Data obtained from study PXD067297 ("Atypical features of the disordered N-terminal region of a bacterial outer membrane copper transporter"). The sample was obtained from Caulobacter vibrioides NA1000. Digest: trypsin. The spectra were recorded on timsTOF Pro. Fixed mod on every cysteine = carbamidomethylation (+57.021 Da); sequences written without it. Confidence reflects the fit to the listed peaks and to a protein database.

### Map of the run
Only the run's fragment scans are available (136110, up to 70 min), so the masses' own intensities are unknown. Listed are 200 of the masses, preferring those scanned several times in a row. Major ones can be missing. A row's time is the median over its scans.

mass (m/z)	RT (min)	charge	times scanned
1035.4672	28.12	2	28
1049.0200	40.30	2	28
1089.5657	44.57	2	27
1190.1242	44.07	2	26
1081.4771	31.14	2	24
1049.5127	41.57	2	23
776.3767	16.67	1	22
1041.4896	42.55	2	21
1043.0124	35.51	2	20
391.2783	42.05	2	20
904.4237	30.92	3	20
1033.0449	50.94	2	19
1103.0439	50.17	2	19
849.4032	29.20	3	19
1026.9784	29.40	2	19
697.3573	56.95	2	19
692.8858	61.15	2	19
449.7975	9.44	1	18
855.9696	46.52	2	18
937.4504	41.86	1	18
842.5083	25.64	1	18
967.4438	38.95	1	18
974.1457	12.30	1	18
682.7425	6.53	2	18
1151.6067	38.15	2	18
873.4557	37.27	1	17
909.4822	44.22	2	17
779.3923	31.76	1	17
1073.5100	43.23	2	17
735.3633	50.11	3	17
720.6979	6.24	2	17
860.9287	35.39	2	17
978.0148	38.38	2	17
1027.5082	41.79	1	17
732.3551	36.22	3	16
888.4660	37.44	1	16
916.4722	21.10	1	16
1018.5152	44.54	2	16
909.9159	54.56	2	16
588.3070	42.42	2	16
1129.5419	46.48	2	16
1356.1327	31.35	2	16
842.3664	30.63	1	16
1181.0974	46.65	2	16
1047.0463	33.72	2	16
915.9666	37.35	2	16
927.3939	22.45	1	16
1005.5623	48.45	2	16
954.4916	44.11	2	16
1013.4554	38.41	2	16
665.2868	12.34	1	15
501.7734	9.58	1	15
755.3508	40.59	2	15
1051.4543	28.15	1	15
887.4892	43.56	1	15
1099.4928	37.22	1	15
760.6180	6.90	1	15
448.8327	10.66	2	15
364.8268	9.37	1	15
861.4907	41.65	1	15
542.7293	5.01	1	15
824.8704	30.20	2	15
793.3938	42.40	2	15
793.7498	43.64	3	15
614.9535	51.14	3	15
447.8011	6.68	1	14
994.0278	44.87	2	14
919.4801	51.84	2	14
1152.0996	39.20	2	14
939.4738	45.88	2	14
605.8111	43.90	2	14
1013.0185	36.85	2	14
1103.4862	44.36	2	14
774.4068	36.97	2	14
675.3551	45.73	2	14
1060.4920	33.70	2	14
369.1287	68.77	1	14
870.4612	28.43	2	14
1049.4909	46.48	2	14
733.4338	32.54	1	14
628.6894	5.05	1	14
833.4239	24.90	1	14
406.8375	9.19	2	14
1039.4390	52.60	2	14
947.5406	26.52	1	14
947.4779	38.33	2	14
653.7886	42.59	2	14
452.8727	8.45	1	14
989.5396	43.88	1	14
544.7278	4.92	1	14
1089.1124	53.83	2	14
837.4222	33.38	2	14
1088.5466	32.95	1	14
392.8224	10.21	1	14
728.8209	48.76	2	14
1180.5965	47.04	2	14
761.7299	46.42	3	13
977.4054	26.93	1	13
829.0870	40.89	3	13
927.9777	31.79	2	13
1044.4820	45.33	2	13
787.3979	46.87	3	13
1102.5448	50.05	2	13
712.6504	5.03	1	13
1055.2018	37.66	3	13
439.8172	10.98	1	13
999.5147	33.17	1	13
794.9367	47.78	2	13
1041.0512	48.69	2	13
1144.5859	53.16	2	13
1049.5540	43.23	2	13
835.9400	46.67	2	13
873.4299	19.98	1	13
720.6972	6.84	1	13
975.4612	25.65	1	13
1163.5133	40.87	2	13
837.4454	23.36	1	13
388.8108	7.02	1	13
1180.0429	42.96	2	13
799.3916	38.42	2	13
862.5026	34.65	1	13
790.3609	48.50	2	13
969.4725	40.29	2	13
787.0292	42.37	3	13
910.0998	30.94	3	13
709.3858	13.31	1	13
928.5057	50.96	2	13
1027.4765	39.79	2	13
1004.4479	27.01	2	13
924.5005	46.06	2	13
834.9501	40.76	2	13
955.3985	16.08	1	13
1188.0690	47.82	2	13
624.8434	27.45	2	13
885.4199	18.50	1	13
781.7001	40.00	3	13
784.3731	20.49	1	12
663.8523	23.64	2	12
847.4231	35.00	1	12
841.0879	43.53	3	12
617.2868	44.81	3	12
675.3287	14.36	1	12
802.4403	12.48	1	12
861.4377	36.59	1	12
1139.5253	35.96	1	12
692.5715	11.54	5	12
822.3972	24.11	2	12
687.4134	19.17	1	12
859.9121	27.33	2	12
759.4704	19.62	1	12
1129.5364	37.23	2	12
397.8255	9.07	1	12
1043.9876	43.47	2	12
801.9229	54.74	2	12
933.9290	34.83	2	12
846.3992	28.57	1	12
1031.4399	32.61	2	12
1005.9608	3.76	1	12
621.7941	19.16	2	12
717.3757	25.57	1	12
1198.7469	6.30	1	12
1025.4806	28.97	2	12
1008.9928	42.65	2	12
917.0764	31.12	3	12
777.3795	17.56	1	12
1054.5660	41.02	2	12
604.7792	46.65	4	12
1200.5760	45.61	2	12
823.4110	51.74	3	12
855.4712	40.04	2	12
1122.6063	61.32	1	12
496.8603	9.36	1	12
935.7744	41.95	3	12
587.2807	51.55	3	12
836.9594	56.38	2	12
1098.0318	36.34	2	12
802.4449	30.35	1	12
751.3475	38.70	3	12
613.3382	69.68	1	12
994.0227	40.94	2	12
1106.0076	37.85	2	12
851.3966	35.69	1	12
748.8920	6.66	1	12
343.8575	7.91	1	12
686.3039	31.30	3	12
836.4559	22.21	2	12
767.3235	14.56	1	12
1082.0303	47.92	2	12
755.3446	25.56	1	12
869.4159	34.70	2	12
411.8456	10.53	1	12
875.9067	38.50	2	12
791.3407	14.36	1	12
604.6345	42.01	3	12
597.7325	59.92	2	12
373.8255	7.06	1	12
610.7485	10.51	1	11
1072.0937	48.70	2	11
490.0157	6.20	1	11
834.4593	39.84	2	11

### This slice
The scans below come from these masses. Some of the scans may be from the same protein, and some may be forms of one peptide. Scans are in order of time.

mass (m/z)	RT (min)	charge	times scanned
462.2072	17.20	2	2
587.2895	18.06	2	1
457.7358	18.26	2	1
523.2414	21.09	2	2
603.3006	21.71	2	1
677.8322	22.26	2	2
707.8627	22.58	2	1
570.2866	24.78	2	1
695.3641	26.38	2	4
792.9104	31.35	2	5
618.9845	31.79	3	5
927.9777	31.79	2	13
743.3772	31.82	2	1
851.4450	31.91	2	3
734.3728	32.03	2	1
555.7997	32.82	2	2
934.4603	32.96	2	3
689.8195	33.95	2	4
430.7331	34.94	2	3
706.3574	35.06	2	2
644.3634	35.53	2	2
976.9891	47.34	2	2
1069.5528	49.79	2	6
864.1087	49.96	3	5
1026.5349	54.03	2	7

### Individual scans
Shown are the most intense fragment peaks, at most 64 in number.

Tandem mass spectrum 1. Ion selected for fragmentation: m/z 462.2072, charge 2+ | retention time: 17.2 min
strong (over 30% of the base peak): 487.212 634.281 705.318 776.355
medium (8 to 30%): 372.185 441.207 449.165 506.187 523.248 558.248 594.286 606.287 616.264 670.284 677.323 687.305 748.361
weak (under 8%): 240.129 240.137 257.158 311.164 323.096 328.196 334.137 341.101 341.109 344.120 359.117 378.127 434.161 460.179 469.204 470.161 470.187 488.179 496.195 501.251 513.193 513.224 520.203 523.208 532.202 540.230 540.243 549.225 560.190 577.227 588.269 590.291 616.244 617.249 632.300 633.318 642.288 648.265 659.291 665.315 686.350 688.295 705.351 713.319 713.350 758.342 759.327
Annotation:
| m/z | ion |
|---|---|
| 257.158 | b2 |
| 334.137 | internal DFA |
| 359.117 | internal QDD |
| 372.185 | b3 |
| 378.127 | internal DDF |
| 449.165 | internal DDFA |
| 469.204 | b4-18 |
| 470.187 | b4-17 |
| 487.212 | b4 |
| 506.187 | internal QDDF |
| 606.287 | a5 |
| 616.264 | b5-18 |
| 617.249 | b5-17 |
| 634.281 | b5 |
| 677.323 | a6 |
| 687.305 | b6-18 |
| 688.295 | b6-17 |
| 705.318 | b6 |
| 748.361 | a7 |
| 758.342 | b7-18 |
| 759.327 | b7-17 |
| 776.355 | b7 |
Assignment: KQDDFAAE, probability 98%

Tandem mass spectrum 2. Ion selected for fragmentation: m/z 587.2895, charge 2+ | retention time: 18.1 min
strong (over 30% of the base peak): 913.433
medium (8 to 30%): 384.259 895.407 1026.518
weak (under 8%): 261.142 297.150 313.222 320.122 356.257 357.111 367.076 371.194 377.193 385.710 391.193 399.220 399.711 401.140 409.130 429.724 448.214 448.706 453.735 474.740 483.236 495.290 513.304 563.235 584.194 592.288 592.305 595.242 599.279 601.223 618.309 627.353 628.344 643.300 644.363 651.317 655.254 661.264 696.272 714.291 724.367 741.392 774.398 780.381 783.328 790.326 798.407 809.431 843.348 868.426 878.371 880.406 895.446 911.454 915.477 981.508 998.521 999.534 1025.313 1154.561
Annotation:
| m/z | ion |
|---|---|
| 261.142 | y2 |
| 313.222 | b3 |
| 371.194 | b7(2+) |
| 384.259 | b4 |
| 391.193 | b8-17(2+) |
| 399.711 | b8(2+) |
| 401.140 | internal NNGD |
| 448.214 | b9-18(2+) |
| 448.706 | b9-17(2+) |
| 495.290 | b5-18 |
| 513.304 | b5 |
| 627.353 | b6 |
| 724.367 | b7-17 |
| 741.392 | b7 |
| 790.326 | y7 |
| 798.407 | b8 |
| 843.348 | y8-18 |
| 913.433 | b9 |
| 998.521 | a10 |
| 1026.518 | b10 |
Assignment: KALAENNGDIE, probability 99%

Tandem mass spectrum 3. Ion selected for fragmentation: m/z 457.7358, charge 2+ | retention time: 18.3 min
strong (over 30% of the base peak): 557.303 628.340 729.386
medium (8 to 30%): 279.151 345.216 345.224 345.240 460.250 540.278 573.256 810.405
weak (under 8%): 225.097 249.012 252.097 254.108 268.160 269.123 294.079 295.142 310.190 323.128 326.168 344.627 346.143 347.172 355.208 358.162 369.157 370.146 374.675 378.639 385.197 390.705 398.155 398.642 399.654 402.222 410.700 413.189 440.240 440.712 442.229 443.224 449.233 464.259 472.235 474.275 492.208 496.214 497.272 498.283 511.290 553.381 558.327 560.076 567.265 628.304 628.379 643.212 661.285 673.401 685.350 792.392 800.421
Annotation:
| m/z | ion |
|---|---|
| 269.123 | b3-18 |
| 279.151 | y5(2+) |
| 326.168 | internal PDL |
| 345.224 | y3 |
| 443.224 | y4-17 |
| 460.250 | y4 |
| 540.278 | y5-17 |
| 557.303 | y5 |
| 628.340 | y6 |
| 729.386 | y7 |
| 800.421 | y8 |
Assignment: NATAPDLGR, probability 99%

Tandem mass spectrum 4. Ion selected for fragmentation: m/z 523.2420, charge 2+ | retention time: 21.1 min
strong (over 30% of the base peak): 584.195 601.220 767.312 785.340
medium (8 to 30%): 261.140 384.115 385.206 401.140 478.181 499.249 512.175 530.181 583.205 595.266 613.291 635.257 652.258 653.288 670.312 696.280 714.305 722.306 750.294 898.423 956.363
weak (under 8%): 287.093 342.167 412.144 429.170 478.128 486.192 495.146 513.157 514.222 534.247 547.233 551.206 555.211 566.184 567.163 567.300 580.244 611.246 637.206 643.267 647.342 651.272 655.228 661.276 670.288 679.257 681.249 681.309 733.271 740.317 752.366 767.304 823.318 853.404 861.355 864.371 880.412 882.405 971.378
Compared with scan 2, this peptide measures about 128.10 Da lighter. Recurring here: that scan's y2. Moved by the same mass: scan 2's b5 to 385.206 (b4 here), b6 to 499.249 (b5 here), b7 to 613.291 (b6 here), b8 to 670.312 (b7 here), b9 to 785.340 (b8 here).
Annotation:
| m/z | ion |
|---|---|
| 261.140 | y2 |
| 385.206 | b4 |
| 401.140 | internal NNGD |
| 429.170 | internal AENN |
| 499.249 | b5 |
| 547.233 | y5 |
| 613.291 | b6 |
| 643.267 | y6-18 |
| 653.288 | b7-17 |
| 661.276 | y6 |
| 670.312 | b7 |
| 785.340 | b8 |
| 861.355 | y8 |
| 880.412 | b9-18 |
| 898.423 | b9 |
Assignment: ALAENNGDIE, probability 99%

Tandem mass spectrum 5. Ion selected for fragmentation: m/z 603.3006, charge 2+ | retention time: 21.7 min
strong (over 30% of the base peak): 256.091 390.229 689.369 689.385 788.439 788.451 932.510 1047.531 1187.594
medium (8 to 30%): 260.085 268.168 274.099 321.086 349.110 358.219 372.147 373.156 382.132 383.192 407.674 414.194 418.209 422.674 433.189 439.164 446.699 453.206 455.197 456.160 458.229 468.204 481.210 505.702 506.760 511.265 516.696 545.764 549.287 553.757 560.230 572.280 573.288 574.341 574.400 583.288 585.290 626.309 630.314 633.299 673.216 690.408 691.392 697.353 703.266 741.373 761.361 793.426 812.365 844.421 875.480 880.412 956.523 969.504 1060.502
Annotation:
| m/z | ion |
|---|---|
| 256.091 | b3-18 |
| 274.099 | b3 |
| 390.229 | y4 |
| 689.385 | y7 |
| 788.451 | y8 |
| 875.480 | y9 |
| 932.510 | y10 |
| 1047.531 | y11 |
Assignment: GTDGSVDAITAAK, probability 99%

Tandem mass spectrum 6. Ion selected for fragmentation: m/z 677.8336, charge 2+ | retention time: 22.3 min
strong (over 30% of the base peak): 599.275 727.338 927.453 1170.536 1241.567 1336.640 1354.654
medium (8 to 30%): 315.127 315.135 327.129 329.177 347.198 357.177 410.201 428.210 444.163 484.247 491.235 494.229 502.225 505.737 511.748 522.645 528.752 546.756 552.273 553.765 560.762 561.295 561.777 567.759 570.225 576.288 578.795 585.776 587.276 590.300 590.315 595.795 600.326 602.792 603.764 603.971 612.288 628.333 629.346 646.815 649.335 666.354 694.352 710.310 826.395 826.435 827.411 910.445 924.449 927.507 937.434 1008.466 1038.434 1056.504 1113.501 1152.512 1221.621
Annotation:
| m/z | ion |
|---|---|
| 315.127 | internal AGGE |
| 329.177 | y3-18 |
| 347.198 | y3 |
| 410.201 | b5-18 |
| 428.210 | b5 |
| 484.247 | y4 |
| 528.752 | y9(2+) |
| 552.273 | b11-18(2+) |
| 585.776 | y11(2+) |
| 599.275 | y5 |
| 602.792 | b12-18(2+) |
| 612.288 | y12-18(2+) |
| 628.333 | b7 |
| 710.310 | y6-17 |
| 727.338 | y6 |
| 826.395 | y7 |
| 927.453 | y8 |
| 1008.466 | b10 |
| 1056.504 | y9 |
| 1113.501 | y10 |
| 1152.512 | y11-18 |
| 1170.536 | y11 |
| 1241.567 | y12 |
| 1354.654 | precursor |
Assignment: LAGGETVQDHLTN, probability 99%

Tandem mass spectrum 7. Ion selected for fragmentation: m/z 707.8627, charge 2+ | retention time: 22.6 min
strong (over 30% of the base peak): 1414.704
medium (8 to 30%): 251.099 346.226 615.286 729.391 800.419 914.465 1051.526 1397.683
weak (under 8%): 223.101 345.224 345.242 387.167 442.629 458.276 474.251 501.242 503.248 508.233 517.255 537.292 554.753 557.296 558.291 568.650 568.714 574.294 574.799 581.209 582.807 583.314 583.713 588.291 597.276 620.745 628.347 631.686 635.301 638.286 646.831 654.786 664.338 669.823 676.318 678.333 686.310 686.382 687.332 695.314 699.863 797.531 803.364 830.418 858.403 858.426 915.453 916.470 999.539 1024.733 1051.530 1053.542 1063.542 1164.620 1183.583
Compared with scan 3, this peptide measures about 500.25 Da heavier. Recurring here: that scan's y3, y5, y6, y7 and y8.
Annotation:
| m/z | ion |
|---|---|
| 251.099 | b2 |
| 345.224 | y3 |
| 501.242 | b4 |
| 517.255 | y10-18(2+) |
| 557.296 | y5 |
| 574.294 | y11-17(2+) |
| 582.807 | y11(2+) |
| 583.314 | y11(2+) M+1 |
| 597.276 | b5-18 |
| 615.286 | b5 |
| 628.347 | y6 |
| 664.338 | y12(2+) |
| 729.391 | y7 |
| 800.419 | y8 |
| 830.418 | a8 |
| 858.403 | b8 |
| 914.465 | y9 |
| 1051.526 | y10 |
| 1164.620 | y11 |
| 1183.583 | b11 |
| 1414.704 | precursor |
Assignment: SYIHNATAPDLGR, probability 90%

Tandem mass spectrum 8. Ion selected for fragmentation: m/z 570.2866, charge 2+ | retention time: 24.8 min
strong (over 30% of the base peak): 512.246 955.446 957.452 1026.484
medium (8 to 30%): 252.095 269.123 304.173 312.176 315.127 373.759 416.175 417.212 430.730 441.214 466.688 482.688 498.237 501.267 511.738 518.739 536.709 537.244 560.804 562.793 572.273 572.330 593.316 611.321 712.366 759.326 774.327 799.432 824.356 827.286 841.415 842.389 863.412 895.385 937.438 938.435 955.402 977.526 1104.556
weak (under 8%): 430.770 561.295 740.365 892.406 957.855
Against scan 6, the neutral mass is about 215.09 Da lighter. Shifted by that mass: scan 6's y6 to 512.246 (y4 here), y8 to 712.366 (y6 here), y9 to 841.415 (y7 here), y11 to 955.446 (y9 here), y12 to 1026.484 (y10 here).
Annotation:
| m/z | ion |
|---|---|
| 512.246 | y4 |
| 611.321 | y5 |
| 712.366 | y6 |
| 841.415 | y7 |
| 937.438 | y9-18 |
| 938.435 | y9-17 |
| 955.446 | y9 |
| 1026.484 | y10 |
Assignment: LAGGETVQDHL, probability 99%

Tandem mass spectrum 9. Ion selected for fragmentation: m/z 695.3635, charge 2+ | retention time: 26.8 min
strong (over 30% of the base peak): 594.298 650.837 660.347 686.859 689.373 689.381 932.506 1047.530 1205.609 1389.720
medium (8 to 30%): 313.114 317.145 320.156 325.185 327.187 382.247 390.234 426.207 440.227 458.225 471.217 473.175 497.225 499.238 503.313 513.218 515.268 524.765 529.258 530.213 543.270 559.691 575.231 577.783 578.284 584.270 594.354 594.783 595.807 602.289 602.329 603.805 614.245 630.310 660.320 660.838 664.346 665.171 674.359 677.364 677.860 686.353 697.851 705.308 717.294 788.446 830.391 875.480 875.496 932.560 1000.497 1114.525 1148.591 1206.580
Compared with scan 5, this peptide measures about 184.13 Da heavier. Recurring here: that scan's y4, y7, y8, y9, y10 and y11. Shifted by that mass: scan 5's b3 to 458.225 (b5 here).
Annotation:
| m/z | ion |
|---|---|
| 325.185 | b4-18 |
| 390.234 | y4 |
| 458.225 | b5 |
| 503.313 | y5 |
| 515.268 | y11-18(2+) |
| 584.270 | b7-18 |
| 594.298 | y13-18(2+) |
| 594.783 | y13-17(2+) |
| 602.289 | b7 |
| 650.837 | y14-18(2+) |
| 686.353 | precursor-18(2+) |
| 686.859 | precursor-17(2+) |
| 689.381 | y7 |
| 788.446 | y8 |
| 875.480 | y9 |
| 932.506 | y10 |
| 1000.497 | b11 |
| 1047.530 | y11 |
| 1148.591 | y12 |
| 1205.609 | y13 |
| 1389.720 | precursor |
Assignment: ALGTDGSVDAITAAK, probability 99%

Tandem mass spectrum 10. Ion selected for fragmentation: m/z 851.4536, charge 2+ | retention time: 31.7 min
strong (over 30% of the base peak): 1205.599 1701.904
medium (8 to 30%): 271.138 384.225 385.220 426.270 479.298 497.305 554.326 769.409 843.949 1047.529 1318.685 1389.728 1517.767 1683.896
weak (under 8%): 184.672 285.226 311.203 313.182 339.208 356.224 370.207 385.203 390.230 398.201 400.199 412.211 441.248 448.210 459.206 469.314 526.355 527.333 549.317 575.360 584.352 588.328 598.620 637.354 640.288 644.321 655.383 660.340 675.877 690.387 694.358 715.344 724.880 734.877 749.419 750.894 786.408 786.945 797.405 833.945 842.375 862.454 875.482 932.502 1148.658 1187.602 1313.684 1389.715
Compared with scan 9, this peptide measures about 312.18 Da heavier. The peaks in common include scan 9's y4, y9, y10, y11 and y13.
Annotation:
| m/z | ion |
|---|---|
| 271.138 | internal AGAA |
| 313.182 | b4 |
| 384.225 | b5 |
| 390.230 | y4 |
| 469.314 | a6 |
| 479.298 | b6-18 |
| 497.305 | b6 |
| 554.326 | b7 |
| 655.383 | b8 |
| 750.894 | y17-17(2+) |
| 786.408 | y18-17(2+) |
| 875.482 | y9 |
| 932.502 | y10 |
| 1047.529 | y11 |
| 1187.602 | y13-18 |
| 1205.599 | y13 |
| 1318.685 | y14 |
| 1389.728 | y15 |
| 1517.767 | y17 |
| 1701.904 | precursor |
Assignment: IAGAALGTDGSVDAITAAK, probability 99%

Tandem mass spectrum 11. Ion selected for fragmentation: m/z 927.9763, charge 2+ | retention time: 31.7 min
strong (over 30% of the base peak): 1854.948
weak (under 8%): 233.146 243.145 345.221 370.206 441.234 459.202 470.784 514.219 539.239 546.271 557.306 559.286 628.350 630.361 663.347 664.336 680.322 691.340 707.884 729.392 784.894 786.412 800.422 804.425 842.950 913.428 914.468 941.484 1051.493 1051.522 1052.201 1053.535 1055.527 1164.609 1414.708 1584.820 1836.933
Relative to scan 7, this peptide measures about 440.23 Da heavier. The peaks in common include scan 7's y5, y6, y7, y8, y9, y10, y11 and y12(2+). Shifted by that mass: that scan's b2 to 691.340 (b7 here), b4 to 941.484 (b9 here), b5 to 1055.527 (b10 here).
Annotation:
| m/z | ion |
|---|---|
| 243.145 | a3 |
| 345.221 | y3 |
| 370.206 | b4 |
| 557.306 | y5 |
| 628.350 | y6 |
| 663.347 | a7 |
| 664.336 | y12(2+) |
| 691.340 | b7 |
| 729.392 | y7 |
| 786.412 | b8-18 |
| 800.422 | y8 |
| 804.425 | b8 |
| 914.468 | y9 |
| 941.484 | b9 |
| 1051.522 | y10 |
| 1055.527 | b10 |
| 1164.609 | y11 |
| 1414.708 | y13 |
| 1584.820 | y15 |
| 1854.948 | precursor |
Assignment: NGVVASYIHNATAPDLGR, probability 99%

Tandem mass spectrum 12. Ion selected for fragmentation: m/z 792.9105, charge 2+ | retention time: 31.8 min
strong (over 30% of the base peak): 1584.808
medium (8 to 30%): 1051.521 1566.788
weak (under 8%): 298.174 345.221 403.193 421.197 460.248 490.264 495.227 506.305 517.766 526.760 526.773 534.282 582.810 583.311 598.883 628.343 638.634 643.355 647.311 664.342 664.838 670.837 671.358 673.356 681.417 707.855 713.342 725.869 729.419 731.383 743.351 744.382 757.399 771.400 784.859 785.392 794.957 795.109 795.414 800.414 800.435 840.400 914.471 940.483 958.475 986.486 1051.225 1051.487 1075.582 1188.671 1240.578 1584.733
Compared with scan 7, this peptide measures about 170.10 Da heavier. The peaks in common include that scan's y3, y6, y8, y9, y10, y11(2+) and y12(2+). Shifted by that mass: scan 7's b5 to 785.392 (b7 here).
Annotation:
| m/z | ion |
|---|---|
| 345.221 | y3 |
| 403.193 | b4-18 |
| 460.248 | y4 |
| 534.282 | b5 |
| 582.810 | y11(2+) |
| 583.311 | y11(2+) M+1 |
| 628.343 | y6 |
| 643.355 | a6 |
| 664.342 | y12(2+) |
| 671.358 | b6 |
| 707.855 | y13(2+) |
| 757.399 | a7 |
| 785.392 | b7 |
| 800.435 | y8 |
| 914.471 | y9 |
| 1051.521 | y10 |
| 1240.578 | b12 |
| 1584.808 | precursor |
Assignment: VASYIHNATAPDLGR, probability 99%

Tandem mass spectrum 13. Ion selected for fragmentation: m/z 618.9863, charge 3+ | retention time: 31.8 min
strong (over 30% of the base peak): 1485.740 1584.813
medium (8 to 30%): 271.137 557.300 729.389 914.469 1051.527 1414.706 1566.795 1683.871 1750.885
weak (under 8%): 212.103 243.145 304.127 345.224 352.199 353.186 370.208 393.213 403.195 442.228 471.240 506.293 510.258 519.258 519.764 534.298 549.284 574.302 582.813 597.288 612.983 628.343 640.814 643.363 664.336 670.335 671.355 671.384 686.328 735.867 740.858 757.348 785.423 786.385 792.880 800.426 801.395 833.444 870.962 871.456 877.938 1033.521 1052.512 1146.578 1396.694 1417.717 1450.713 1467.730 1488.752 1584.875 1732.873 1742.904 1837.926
The same neutral mass as scan 11, in a different charge state and at about the same time. The peaks in common include that scan's y6, y7, y8, y9, y10, y12(2+), y13 and y15.
Annotation:
| m/z | ion |
|---|---|
| 243.145 | a3 |
| 271.137 | b3 |
| 345.224 | y3 |
| 352.199 | b4-18 |
| 353.186 | b4-17 |
| 370.208 | b4 |
| 471.240 | b9(2+) |
| 519.258 | b10-18(2+) |
| 519.764 | b10-18(2+) M+1 |
| 557.300 | y5 |
| 574.302 | y11-17(2+) |
| 582.813 | y11(2+) |
| 612.983 | precursor-18(3+) |
| 628.343 | y6 |
| 640.814 | b13-18(2+) |
| 664.336 | y12(2+) |
| 729.389 | y7 |
| 800.426 | y8 |
| 833.444 | y16-18(2+) |
| 870.962 | y17(2+) |
| 914.469 | y9 |
| 1033.521 | y10-18 |
| 1051.527 | y10 |
| 1396.694 | y13-18 |
| 1414.706 | y13 |
| 1467.730 | y14-18 |
| 1485.740 | y14 |
| 1566.795 | y15-18 |
| 1584.813 | y15 |
| 1683.871 | y16 |
Assignment: NGVVASYIHNATAPDLGR, probability 99%

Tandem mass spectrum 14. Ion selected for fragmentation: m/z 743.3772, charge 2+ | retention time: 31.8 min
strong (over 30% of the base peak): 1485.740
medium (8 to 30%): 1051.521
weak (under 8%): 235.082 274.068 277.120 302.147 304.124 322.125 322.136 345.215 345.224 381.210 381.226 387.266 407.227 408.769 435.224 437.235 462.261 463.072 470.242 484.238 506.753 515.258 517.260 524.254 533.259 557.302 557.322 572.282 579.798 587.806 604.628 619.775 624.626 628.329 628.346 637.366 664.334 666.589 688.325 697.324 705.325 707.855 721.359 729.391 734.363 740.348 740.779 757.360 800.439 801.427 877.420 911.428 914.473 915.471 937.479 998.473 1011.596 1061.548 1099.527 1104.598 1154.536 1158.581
Relative to scan 7, the neutral mass is about 71.03 Da heavier. Shared peaks include that scan's y3, y5, y6, y7, y9, y10 and y12(2+). Shifted by that mass: that scan's b2 to 322.136 (b3 here), b4 to 572.282 (b5 here).
Annotation:
| m/z | ion |
|---|---|
| 304.124 | b3-18 |
| 322.136 | b3 |
| 345.224 | y3 |
| 407.227 | a4 |
| 435.224 | b4 |
| 517.260 | y10-18(2+) |
| 557.302 | y5 |
| 572.282 | b5 |
| 628.346 | y6 |
| 664.334 | y12(2+) |
| 707.855 | y13(2+) |
| 729.391 | y7 |
| 734.363 | precursor-18(2+) |
| 740.348 | b7-17 |
| 757.360 | b7 |
| 800.439 | y8 |
| 911.428 | b9-18 |
| 914.473 | y9 |
| 915.471 | y9 M+1 |
| 1051.521 | y10 |
| 1485.740 | precursor |
Assignment: ASYIHNATAPDLGR, probability 99%

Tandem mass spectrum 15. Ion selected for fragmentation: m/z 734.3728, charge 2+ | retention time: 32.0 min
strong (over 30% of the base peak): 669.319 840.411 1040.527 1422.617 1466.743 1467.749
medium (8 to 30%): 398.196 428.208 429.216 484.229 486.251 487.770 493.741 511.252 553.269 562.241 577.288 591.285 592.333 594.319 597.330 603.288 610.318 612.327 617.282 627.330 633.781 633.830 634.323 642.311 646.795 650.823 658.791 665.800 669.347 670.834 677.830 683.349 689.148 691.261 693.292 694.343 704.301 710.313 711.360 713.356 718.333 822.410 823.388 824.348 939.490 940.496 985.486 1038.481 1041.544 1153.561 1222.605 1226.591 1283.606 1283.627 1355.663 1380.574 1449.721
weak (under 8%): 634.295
Relative to scan 6, this peptide measures about 113.08 Da heavier. Shared peaks include that scan's b5. Moved by the same mass: scan 6's y4 to 597.330 (y5 here), y6 to 840.411 (y7 here), y7 to 939.490 (y8 here), y8 to 1040.527 (y9 here), y10 to 1226.591 (y11 here).
Annotation:
| m/z | ion |
|---|---|
| 428.208 | b5 |
| 511.252 | b6-18 |
| 597.330 | y5 |
| 603.288 | b12-17(2+) |
| 610.318 | b7-18 |
| 642.311 | y12(2+) |
| 669.319 | y13-17(2+) |
| 677.830 | y13(2+) |
| 694.343 | y6-18 |
| 822.410 | y7-18 |
| 823.388 | y7-17 |
| 840.411 | y7 |
| 939.490 | y8 |
| 1040.527 | y9 |
| 1222.605 | b12 |
| 1226.591 | y11 |
| 1283.627 | y12 |
Assignment: LAGGETVQDHLTNL, probability 99%

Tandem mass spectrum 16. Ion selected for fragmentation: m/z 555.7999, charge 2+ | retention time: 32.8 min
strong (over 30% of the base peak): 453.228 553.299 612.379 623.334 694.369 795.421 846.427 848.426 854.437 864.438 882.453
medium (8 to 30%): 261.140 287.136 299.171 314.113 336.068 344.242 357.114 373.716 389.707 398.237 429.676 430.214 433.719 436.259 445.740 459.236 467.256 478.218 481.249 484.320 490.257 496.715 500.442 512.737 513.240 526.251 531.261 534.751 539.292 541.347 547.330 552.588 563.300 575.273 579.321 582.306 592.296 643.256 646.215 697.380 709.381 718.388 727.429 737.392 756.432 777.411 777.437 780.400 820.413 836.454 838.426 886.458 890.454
Annotation:
| m/z | ion |
|---|---|
| 453.228 | b4 |
| 481.249 | b10-18(2+) |
| 490.257 | b10(2+) |
| 623.334 | b6 |
| 694.369 | b7 |
| 777.411 | b8-18 |
| 795.421 | b8 |
| 864.438 | b9-18 |
| 882.453 | b9 |
Assignment: IAMHVAATSPL, probability 99%

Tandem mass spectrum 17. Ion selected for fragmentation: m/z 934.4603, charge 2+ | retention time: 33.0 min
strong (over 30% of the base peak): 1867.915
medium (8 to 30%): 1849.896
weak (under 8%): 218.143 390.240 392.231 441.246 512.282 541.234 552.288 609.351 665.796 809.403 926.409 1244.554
Annotation:
| m/z | ion |
|---|---|
| 390.240 | y4 |
| 441.246 | b5 |
| 512.282 | b6 |
| 1867.915 | precursor |
Assignment: QIAGAALGTDGSVDAITAAK + a potassium ion in place of a proton (+37.956 Da) (site open), probability 40%

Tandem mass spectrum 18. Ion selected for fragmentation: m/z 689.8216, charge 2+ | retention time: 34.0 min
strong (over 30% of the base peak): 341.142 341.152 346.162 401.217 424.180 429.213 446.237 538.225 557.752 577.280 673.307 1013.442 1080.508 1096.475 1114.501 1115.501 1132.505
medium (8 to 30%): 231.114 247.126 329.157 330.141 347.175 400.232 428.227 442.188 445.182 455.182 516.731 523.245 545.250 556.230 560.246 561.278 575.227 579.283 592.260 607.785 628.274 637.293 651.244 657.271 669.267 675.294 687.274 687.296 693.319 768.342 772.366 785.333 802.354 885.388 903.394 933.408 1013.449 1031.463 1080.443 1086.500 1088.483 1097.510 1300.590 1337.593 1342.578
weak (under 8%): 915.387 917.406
Annotation:
| m/z | ion |
|---|---|
| 231.114 | internal VM |
| 247.126 | y2 |
| 329.157 | b3-18 |
| 330.141 | b3-17 |
| 341.142 | internal PDQ |
| 347.175 | b3 |
| 428.227 | b4-18 |
| 429.213 | b4-17 |
| 442.188 | internal PDQT |
| 446.237 | b4 |
| 560.246 | b5-17 |
| 577.280 | b5 |
| 673.307 | b6-18 |
| 785.333 | y7-17 |
| 802.354 | y7 |
| 885.388 | b8-18 |
| 903.394 | b8 |
| 915.387 | y8-18 |
| 933.408 | y8 |
| 1013.449 | b9-18 |
| 1031.463 | b9 |
| 1114.501 | b10-18 |
| 1115.501 | b10-17 |
| 1132.505 | b10 |
Assignment: QAFVMNPDQTVE, probability 99%

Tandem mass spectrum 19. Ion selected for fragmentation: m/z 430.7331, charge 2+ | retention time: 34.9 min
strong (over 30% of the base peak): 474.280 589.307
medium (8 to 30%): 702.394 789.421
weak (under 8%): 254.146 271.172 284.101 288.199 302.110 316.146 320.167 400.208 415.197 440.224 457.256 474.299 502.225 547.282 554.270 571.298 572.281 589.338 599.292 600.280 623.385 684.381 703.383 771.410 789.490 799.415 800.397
Annotation:
| m/z | ion |
|---|---|
| 254.146 | b3-18 |
| 271.172 | y2-17 |
| 288.199 | y2 |
| 302.110 | internal DW |
| 316.146 | internal SID |
| 415.197 | internal IDW |
| 457.256 | y3-17 |
| 474.280 | y3 |
| 502.225 | internal SIDW |
| 571.298 | y4-18 |
| 572.281 | y4-17 |
| 589.307 | y4 |
| 684.381 | y5-18 |
| 702.394 | y5 |
| 771.410 | y6-18 |
| 789.421 | y6 |
Assignment: ASIDWLR, probability 99%

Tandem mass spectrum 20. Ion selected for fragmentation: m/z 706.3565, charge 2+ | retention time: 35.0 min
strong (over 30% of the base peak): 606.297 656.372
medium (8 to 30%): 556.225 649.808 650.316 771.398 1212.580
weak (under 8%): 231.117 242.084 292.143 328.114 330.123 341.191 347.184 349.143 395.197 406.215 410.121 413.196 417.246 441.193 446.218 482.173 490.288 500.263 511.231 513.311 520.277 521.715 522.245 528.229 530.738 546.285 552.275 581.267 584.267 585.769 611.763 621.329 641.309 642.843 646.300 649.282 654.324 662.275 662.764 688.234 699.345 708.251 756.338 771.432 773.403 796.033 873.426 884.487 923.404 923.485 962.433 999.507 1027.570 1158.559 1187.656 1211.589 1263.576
Annotation:
| m/z | ion |
|---|---|
| 328.114 | internal PDD |
| 395.197 | b4-18 |
| 413.196 | b4 |
| 417.246 | y3 |
| 500.263 | y9(2+) |
| 528.229 | b5 |
| 556.225 | internal PDDLD |
| 606.297 | y11(2+) |
| 641.309 | b6 |
| 649.808 | y12(2+) |
| 656.372 | y6 |
| 756.338 | b7 |
| 771.398 | y7 |
| 884.487 | y8 |
| 999.507 | y9 |
| 1211.589 | y11 |
Assignment: LSPDDLDPAAIER, probability 99%

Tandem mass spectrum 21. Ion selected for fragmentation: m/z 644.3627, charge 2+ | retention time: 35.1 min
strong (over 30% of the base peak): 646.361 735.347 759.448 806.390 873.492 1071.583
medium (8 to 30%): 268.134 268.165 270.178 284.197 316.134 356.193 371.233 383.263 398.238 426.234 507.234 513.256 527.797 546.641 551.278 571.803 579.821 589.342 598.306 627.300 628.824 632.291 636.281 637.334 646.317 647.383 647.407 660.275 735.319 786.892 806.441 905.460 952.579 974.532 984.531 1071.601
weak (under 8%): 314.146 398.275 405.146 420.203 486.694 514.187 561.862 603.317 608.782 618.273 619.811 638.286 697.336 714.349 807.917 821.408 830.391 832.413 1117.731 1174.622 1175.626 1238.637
Annotation:
| m/z | ion |
|---|---|
| 270.178 | b3 |
| 284.197 | internal LVA |
| 383.263 | b4 |
| 420.203 | y4 |
| 507.234 | y5 |
| 618.273 | y6-18 |
| 636.281 | y6 |
| 735.347 | y7 |
| 806.390 | y8 |
| 905.460 | y9 |
| 1174.622 | y12 |
| 1175.626 | y12 M+1 |
Assignment: IGVLVAVESTGDK, probability 99%

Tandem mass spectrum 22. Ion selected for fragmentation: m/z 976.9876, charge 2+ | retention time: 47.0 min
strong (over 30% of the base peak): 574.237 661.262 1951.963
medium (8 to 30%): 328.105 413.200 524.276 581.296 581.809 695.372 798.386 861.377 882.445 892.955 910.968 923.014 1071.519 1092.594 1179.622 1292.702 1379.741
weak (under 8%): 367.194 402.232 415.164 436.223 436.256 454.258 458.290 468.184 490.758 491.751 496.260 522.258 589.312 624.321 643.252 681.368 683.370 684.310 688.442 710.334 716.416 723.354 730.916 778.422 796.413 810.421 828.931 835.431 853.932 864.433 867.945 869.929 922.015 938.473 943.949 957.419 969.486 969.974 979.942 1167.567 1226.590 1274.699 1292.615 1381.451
Annotation:
| m/z | ion |
|---|---|
| 574.237 | y5 |
| 581.296 | b12-18(2+) |
| 643.252 | y6-18 |
| 661.262 | y6 |
| 681.368 | b14-18(2+) |
| 796.413 | b16(2+) |
| 853.932 | b17(2+) |
| 861.377 | y8 |
| 864.433 | b9-18 |
| 882.445 | b9 |
| 1071.519 | y10 |
| 1092.594 | b11 |
| 1179.622 | b12 |
| 1274.699 | b13-18 |
| 1292.702 | b13 |
| 1379.741 | b14 |
Assignment: IAMHVAATSPLSLSPDDLD, probability 90%

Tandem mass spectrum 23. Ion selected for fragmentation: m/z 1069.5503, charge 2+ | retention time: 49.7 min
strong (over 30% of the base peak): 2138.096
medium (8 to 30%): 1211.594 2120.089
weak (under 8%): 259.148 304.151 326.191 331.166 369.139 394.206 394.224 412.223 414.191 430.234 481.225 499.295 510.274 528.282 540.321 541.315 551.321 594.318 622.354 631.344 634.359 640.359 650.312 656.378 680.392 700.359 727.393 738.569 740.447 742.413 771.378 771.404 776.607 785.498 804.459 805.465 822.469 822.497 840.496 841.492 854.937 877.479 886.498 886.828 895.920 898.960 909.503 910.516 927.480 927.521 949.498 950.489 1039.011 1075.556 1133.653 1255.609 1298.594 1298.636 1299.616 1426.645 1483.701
Relative to scan 20, this peptide measures about 726.39 Da heavier. Recurring here: that scan's y6, y7 and y11.
Annotation:
| m/z | ion |
|---|---|
| 331.166 | internal AATS |
| 412.223 | b5-18 |
| 430.234 | b5 |
| 541.315 | y5-18 |
| 622.354 | b7-18 |
| 640.359 | b7 |
| 656.378 | y6 |
| 727.393 | b8 |
| 771.404 | y7 |
| 822.469 | b9-18 |
| 840.496 | b9 |
| 841.492 | b9 M+1 |
| 854.937 | y16(2+) |
| 909.503 | b10-18 |
| 927.521 | b10 |
| 1211.594 | y11 |
| 1298.636 | y12 |
Assignment: VAATSPLSLSPDDLDPAAIER, probability 90%

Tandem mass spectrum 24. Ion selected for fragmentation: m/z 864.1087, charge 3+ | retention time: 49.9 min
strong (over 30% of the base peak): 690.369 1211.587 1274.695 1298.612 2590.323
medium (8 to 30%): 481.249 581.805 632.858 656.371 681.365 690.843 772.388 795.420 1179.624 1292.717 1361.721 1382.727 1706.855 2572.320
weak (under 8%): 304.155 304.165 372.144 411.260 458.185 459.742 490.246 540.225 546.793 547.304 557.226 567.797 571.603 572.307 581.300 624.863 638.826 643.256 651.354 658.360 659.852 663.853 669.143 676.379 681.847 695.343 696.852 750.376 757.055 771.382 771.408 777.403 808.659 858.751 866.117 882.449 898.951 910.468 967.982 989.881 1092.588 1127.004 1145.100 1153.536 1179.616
Against scan 23, the neutral mass is about 452.22 Da heavier. Recurring here: that scan's y6, y7, y11 and y12. Shifted by that mass: scan 23's b5 to 882.449 (b9 here), b7 to 1092.588 (b11 here), b8 to 1179.616 (b12 here), b9 to 1292.717 (b13 here).
Annotation:
| m/z | ion |
|---|---|
| 304.165 | y2 |
| 411.260 | internal PLSL |
| 481.249 | b10-18(2+) |
| 490.246 | b10(2+) |
| 546.793 | b11(2+) |
| 581.300 | b12-18(2+) |
| 656.371 | y6 |
| 681.365 | b14-18(2+) |
| 690.369 | b14(2+) |
| 771.408 | y7 |
| 777.403 | b8-18 |
| 795.420 | b8 |
| 882.449 | b9 |
| 910.468 | b18(2+) |
| 967.982 | b19(2+) |
| 1092.588 | b11 |
| 1179.616 | b12 |
| 1211.587 | y11 |
| 1274.695 | b13-18 |
| 1292.717 | b13 |
| 1298.612 | y12 |
| 1361.721 | b14-18 |
| 1706.855 | b17 |
| 2590.323 | precursor |
Assignment: IAMHVAATSPLSLSPDDLDPAAIER, probability 90%

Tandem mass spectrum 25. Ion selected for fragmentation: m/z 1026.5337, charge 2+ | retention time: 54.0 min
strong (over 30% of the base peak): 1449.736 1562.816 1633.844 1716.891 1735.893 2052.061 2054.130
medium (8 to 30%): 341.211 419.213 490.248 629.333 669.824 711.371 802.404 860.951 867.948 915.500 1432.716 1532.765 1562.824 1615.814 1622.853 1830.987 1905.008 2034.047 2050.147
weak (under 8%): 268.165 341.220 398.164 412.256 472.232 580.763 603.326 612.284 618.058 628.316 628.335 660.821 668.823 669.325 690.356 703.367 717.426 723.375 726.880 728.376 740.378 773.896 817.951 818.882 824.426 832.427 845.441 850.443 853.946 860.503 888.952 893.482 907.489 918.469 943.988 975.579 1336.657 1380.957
Annotation:
| m/z | ion |
|---|---|
| 341.220 | internal NLI |
| 412.256 | internal NLIA |
| 419.213 | y4 |
| 472.232 | y5-18 |
| 490.248 | y5 |
| 603.326 | y6 |
| 628.335 | b7 |
| 668.823 | b13(2+) |
| 669.325 | b13(2+) M+1 |
| 669.824 | b13(2+) M+2 |
| 867.948 | b17(2+) |
| 915.500 | b18-18(2+) |
| 943.988 | b19-18(2+) |
| 1336.657 | b13 |
| 1432.716 | b14-17 |
| 1449.736 | b14 |
| 1562.816 | b15 |
| 1615.814 | b16-18 |
| 1633.844 | b16 |
| 1716.891 | b17-18 |
| 1735.893 | y16-18 |
| 1830.987 | b18-17 |
| 1905.008 | b19 |
| 2052.061 | precursor |
Assignment: LAGGETVQDHLTNLIATIGE, probability 75%

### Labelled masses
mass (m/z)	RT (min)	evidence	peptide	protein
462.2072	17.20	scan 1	KQDDFAAE	tsf
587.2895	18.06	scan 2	KALAENNGDIE	tsf
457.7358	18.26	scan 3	NATAPDLGR	tsf
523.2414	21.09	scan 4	ALAENNGDIE	tsf
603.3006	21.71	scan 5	GTDGSVDAITAAK	tsf
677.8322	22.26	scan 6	LAGGETVQDHLTN	tsf
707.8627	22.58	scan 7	SYIHNATAPDLGR	tsf
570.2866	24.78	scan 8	LAGGETVQDHL	tsf
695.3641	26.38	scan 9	ALGTDGSVDAITAAK	tsf
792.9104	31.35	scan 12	VASYIHNATAPDLGR	tsf
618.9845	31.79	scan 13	NGVVASYIHNATAPDLGR	tsf
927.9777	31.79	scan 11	NGVVASYIHNATAPDLGR	tsf
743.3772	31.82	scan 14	ASYIHNATAPDLGR	tsf
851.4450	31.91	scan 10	IAGAALGTDGSVDAITAAK	tsf
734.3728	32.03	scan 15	LAGGETVQDHLTNL	tsf
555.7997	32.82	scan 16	IAMHVAATSPL	tsf
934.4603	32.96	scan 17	QIAGAALGTDGSVDAITAAK with a potassium ion in place of a proton (+37.956 Da); the site is not settled (only a guess)	tsf, if the peptide is right
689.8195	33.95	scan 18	QAFVMNPDQTVE	tsf
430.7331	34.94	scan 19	ASIDWLR	tsf
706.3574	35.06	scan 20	LSPDDLDPAAIER	tsf
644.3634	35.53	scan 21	IGVLVAVESTGDK	tsf
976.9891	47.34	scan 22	IAMHVAATSPLSLSPDDLD	tsf
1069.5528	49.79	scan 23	VAATSPLSLSPDDLDPAAIER	tsf
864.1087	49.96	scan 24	IAMHVAATSPLSLSPDDLDPAAIER	tsf
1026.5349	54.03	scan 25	LAGGETVQDHLTNLIATIGE (uncertain)	tsf, if the peptide is right

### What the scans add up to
- Scans 1, 2, 3, 4, 5, 6, 7, 8, 9, 10, 11, 12, 13, 14, 15, 16, 18, 19, 20, 21, 22, 23 and 24: 22 peptides of Elongation factor Ts (tsf, B8GWS2). These scans cover residues 25-42, 100-132, 152-182, 192-216, 255-266 and 297-304 of its 312 residues. Scans 17 and 25 may belong here too.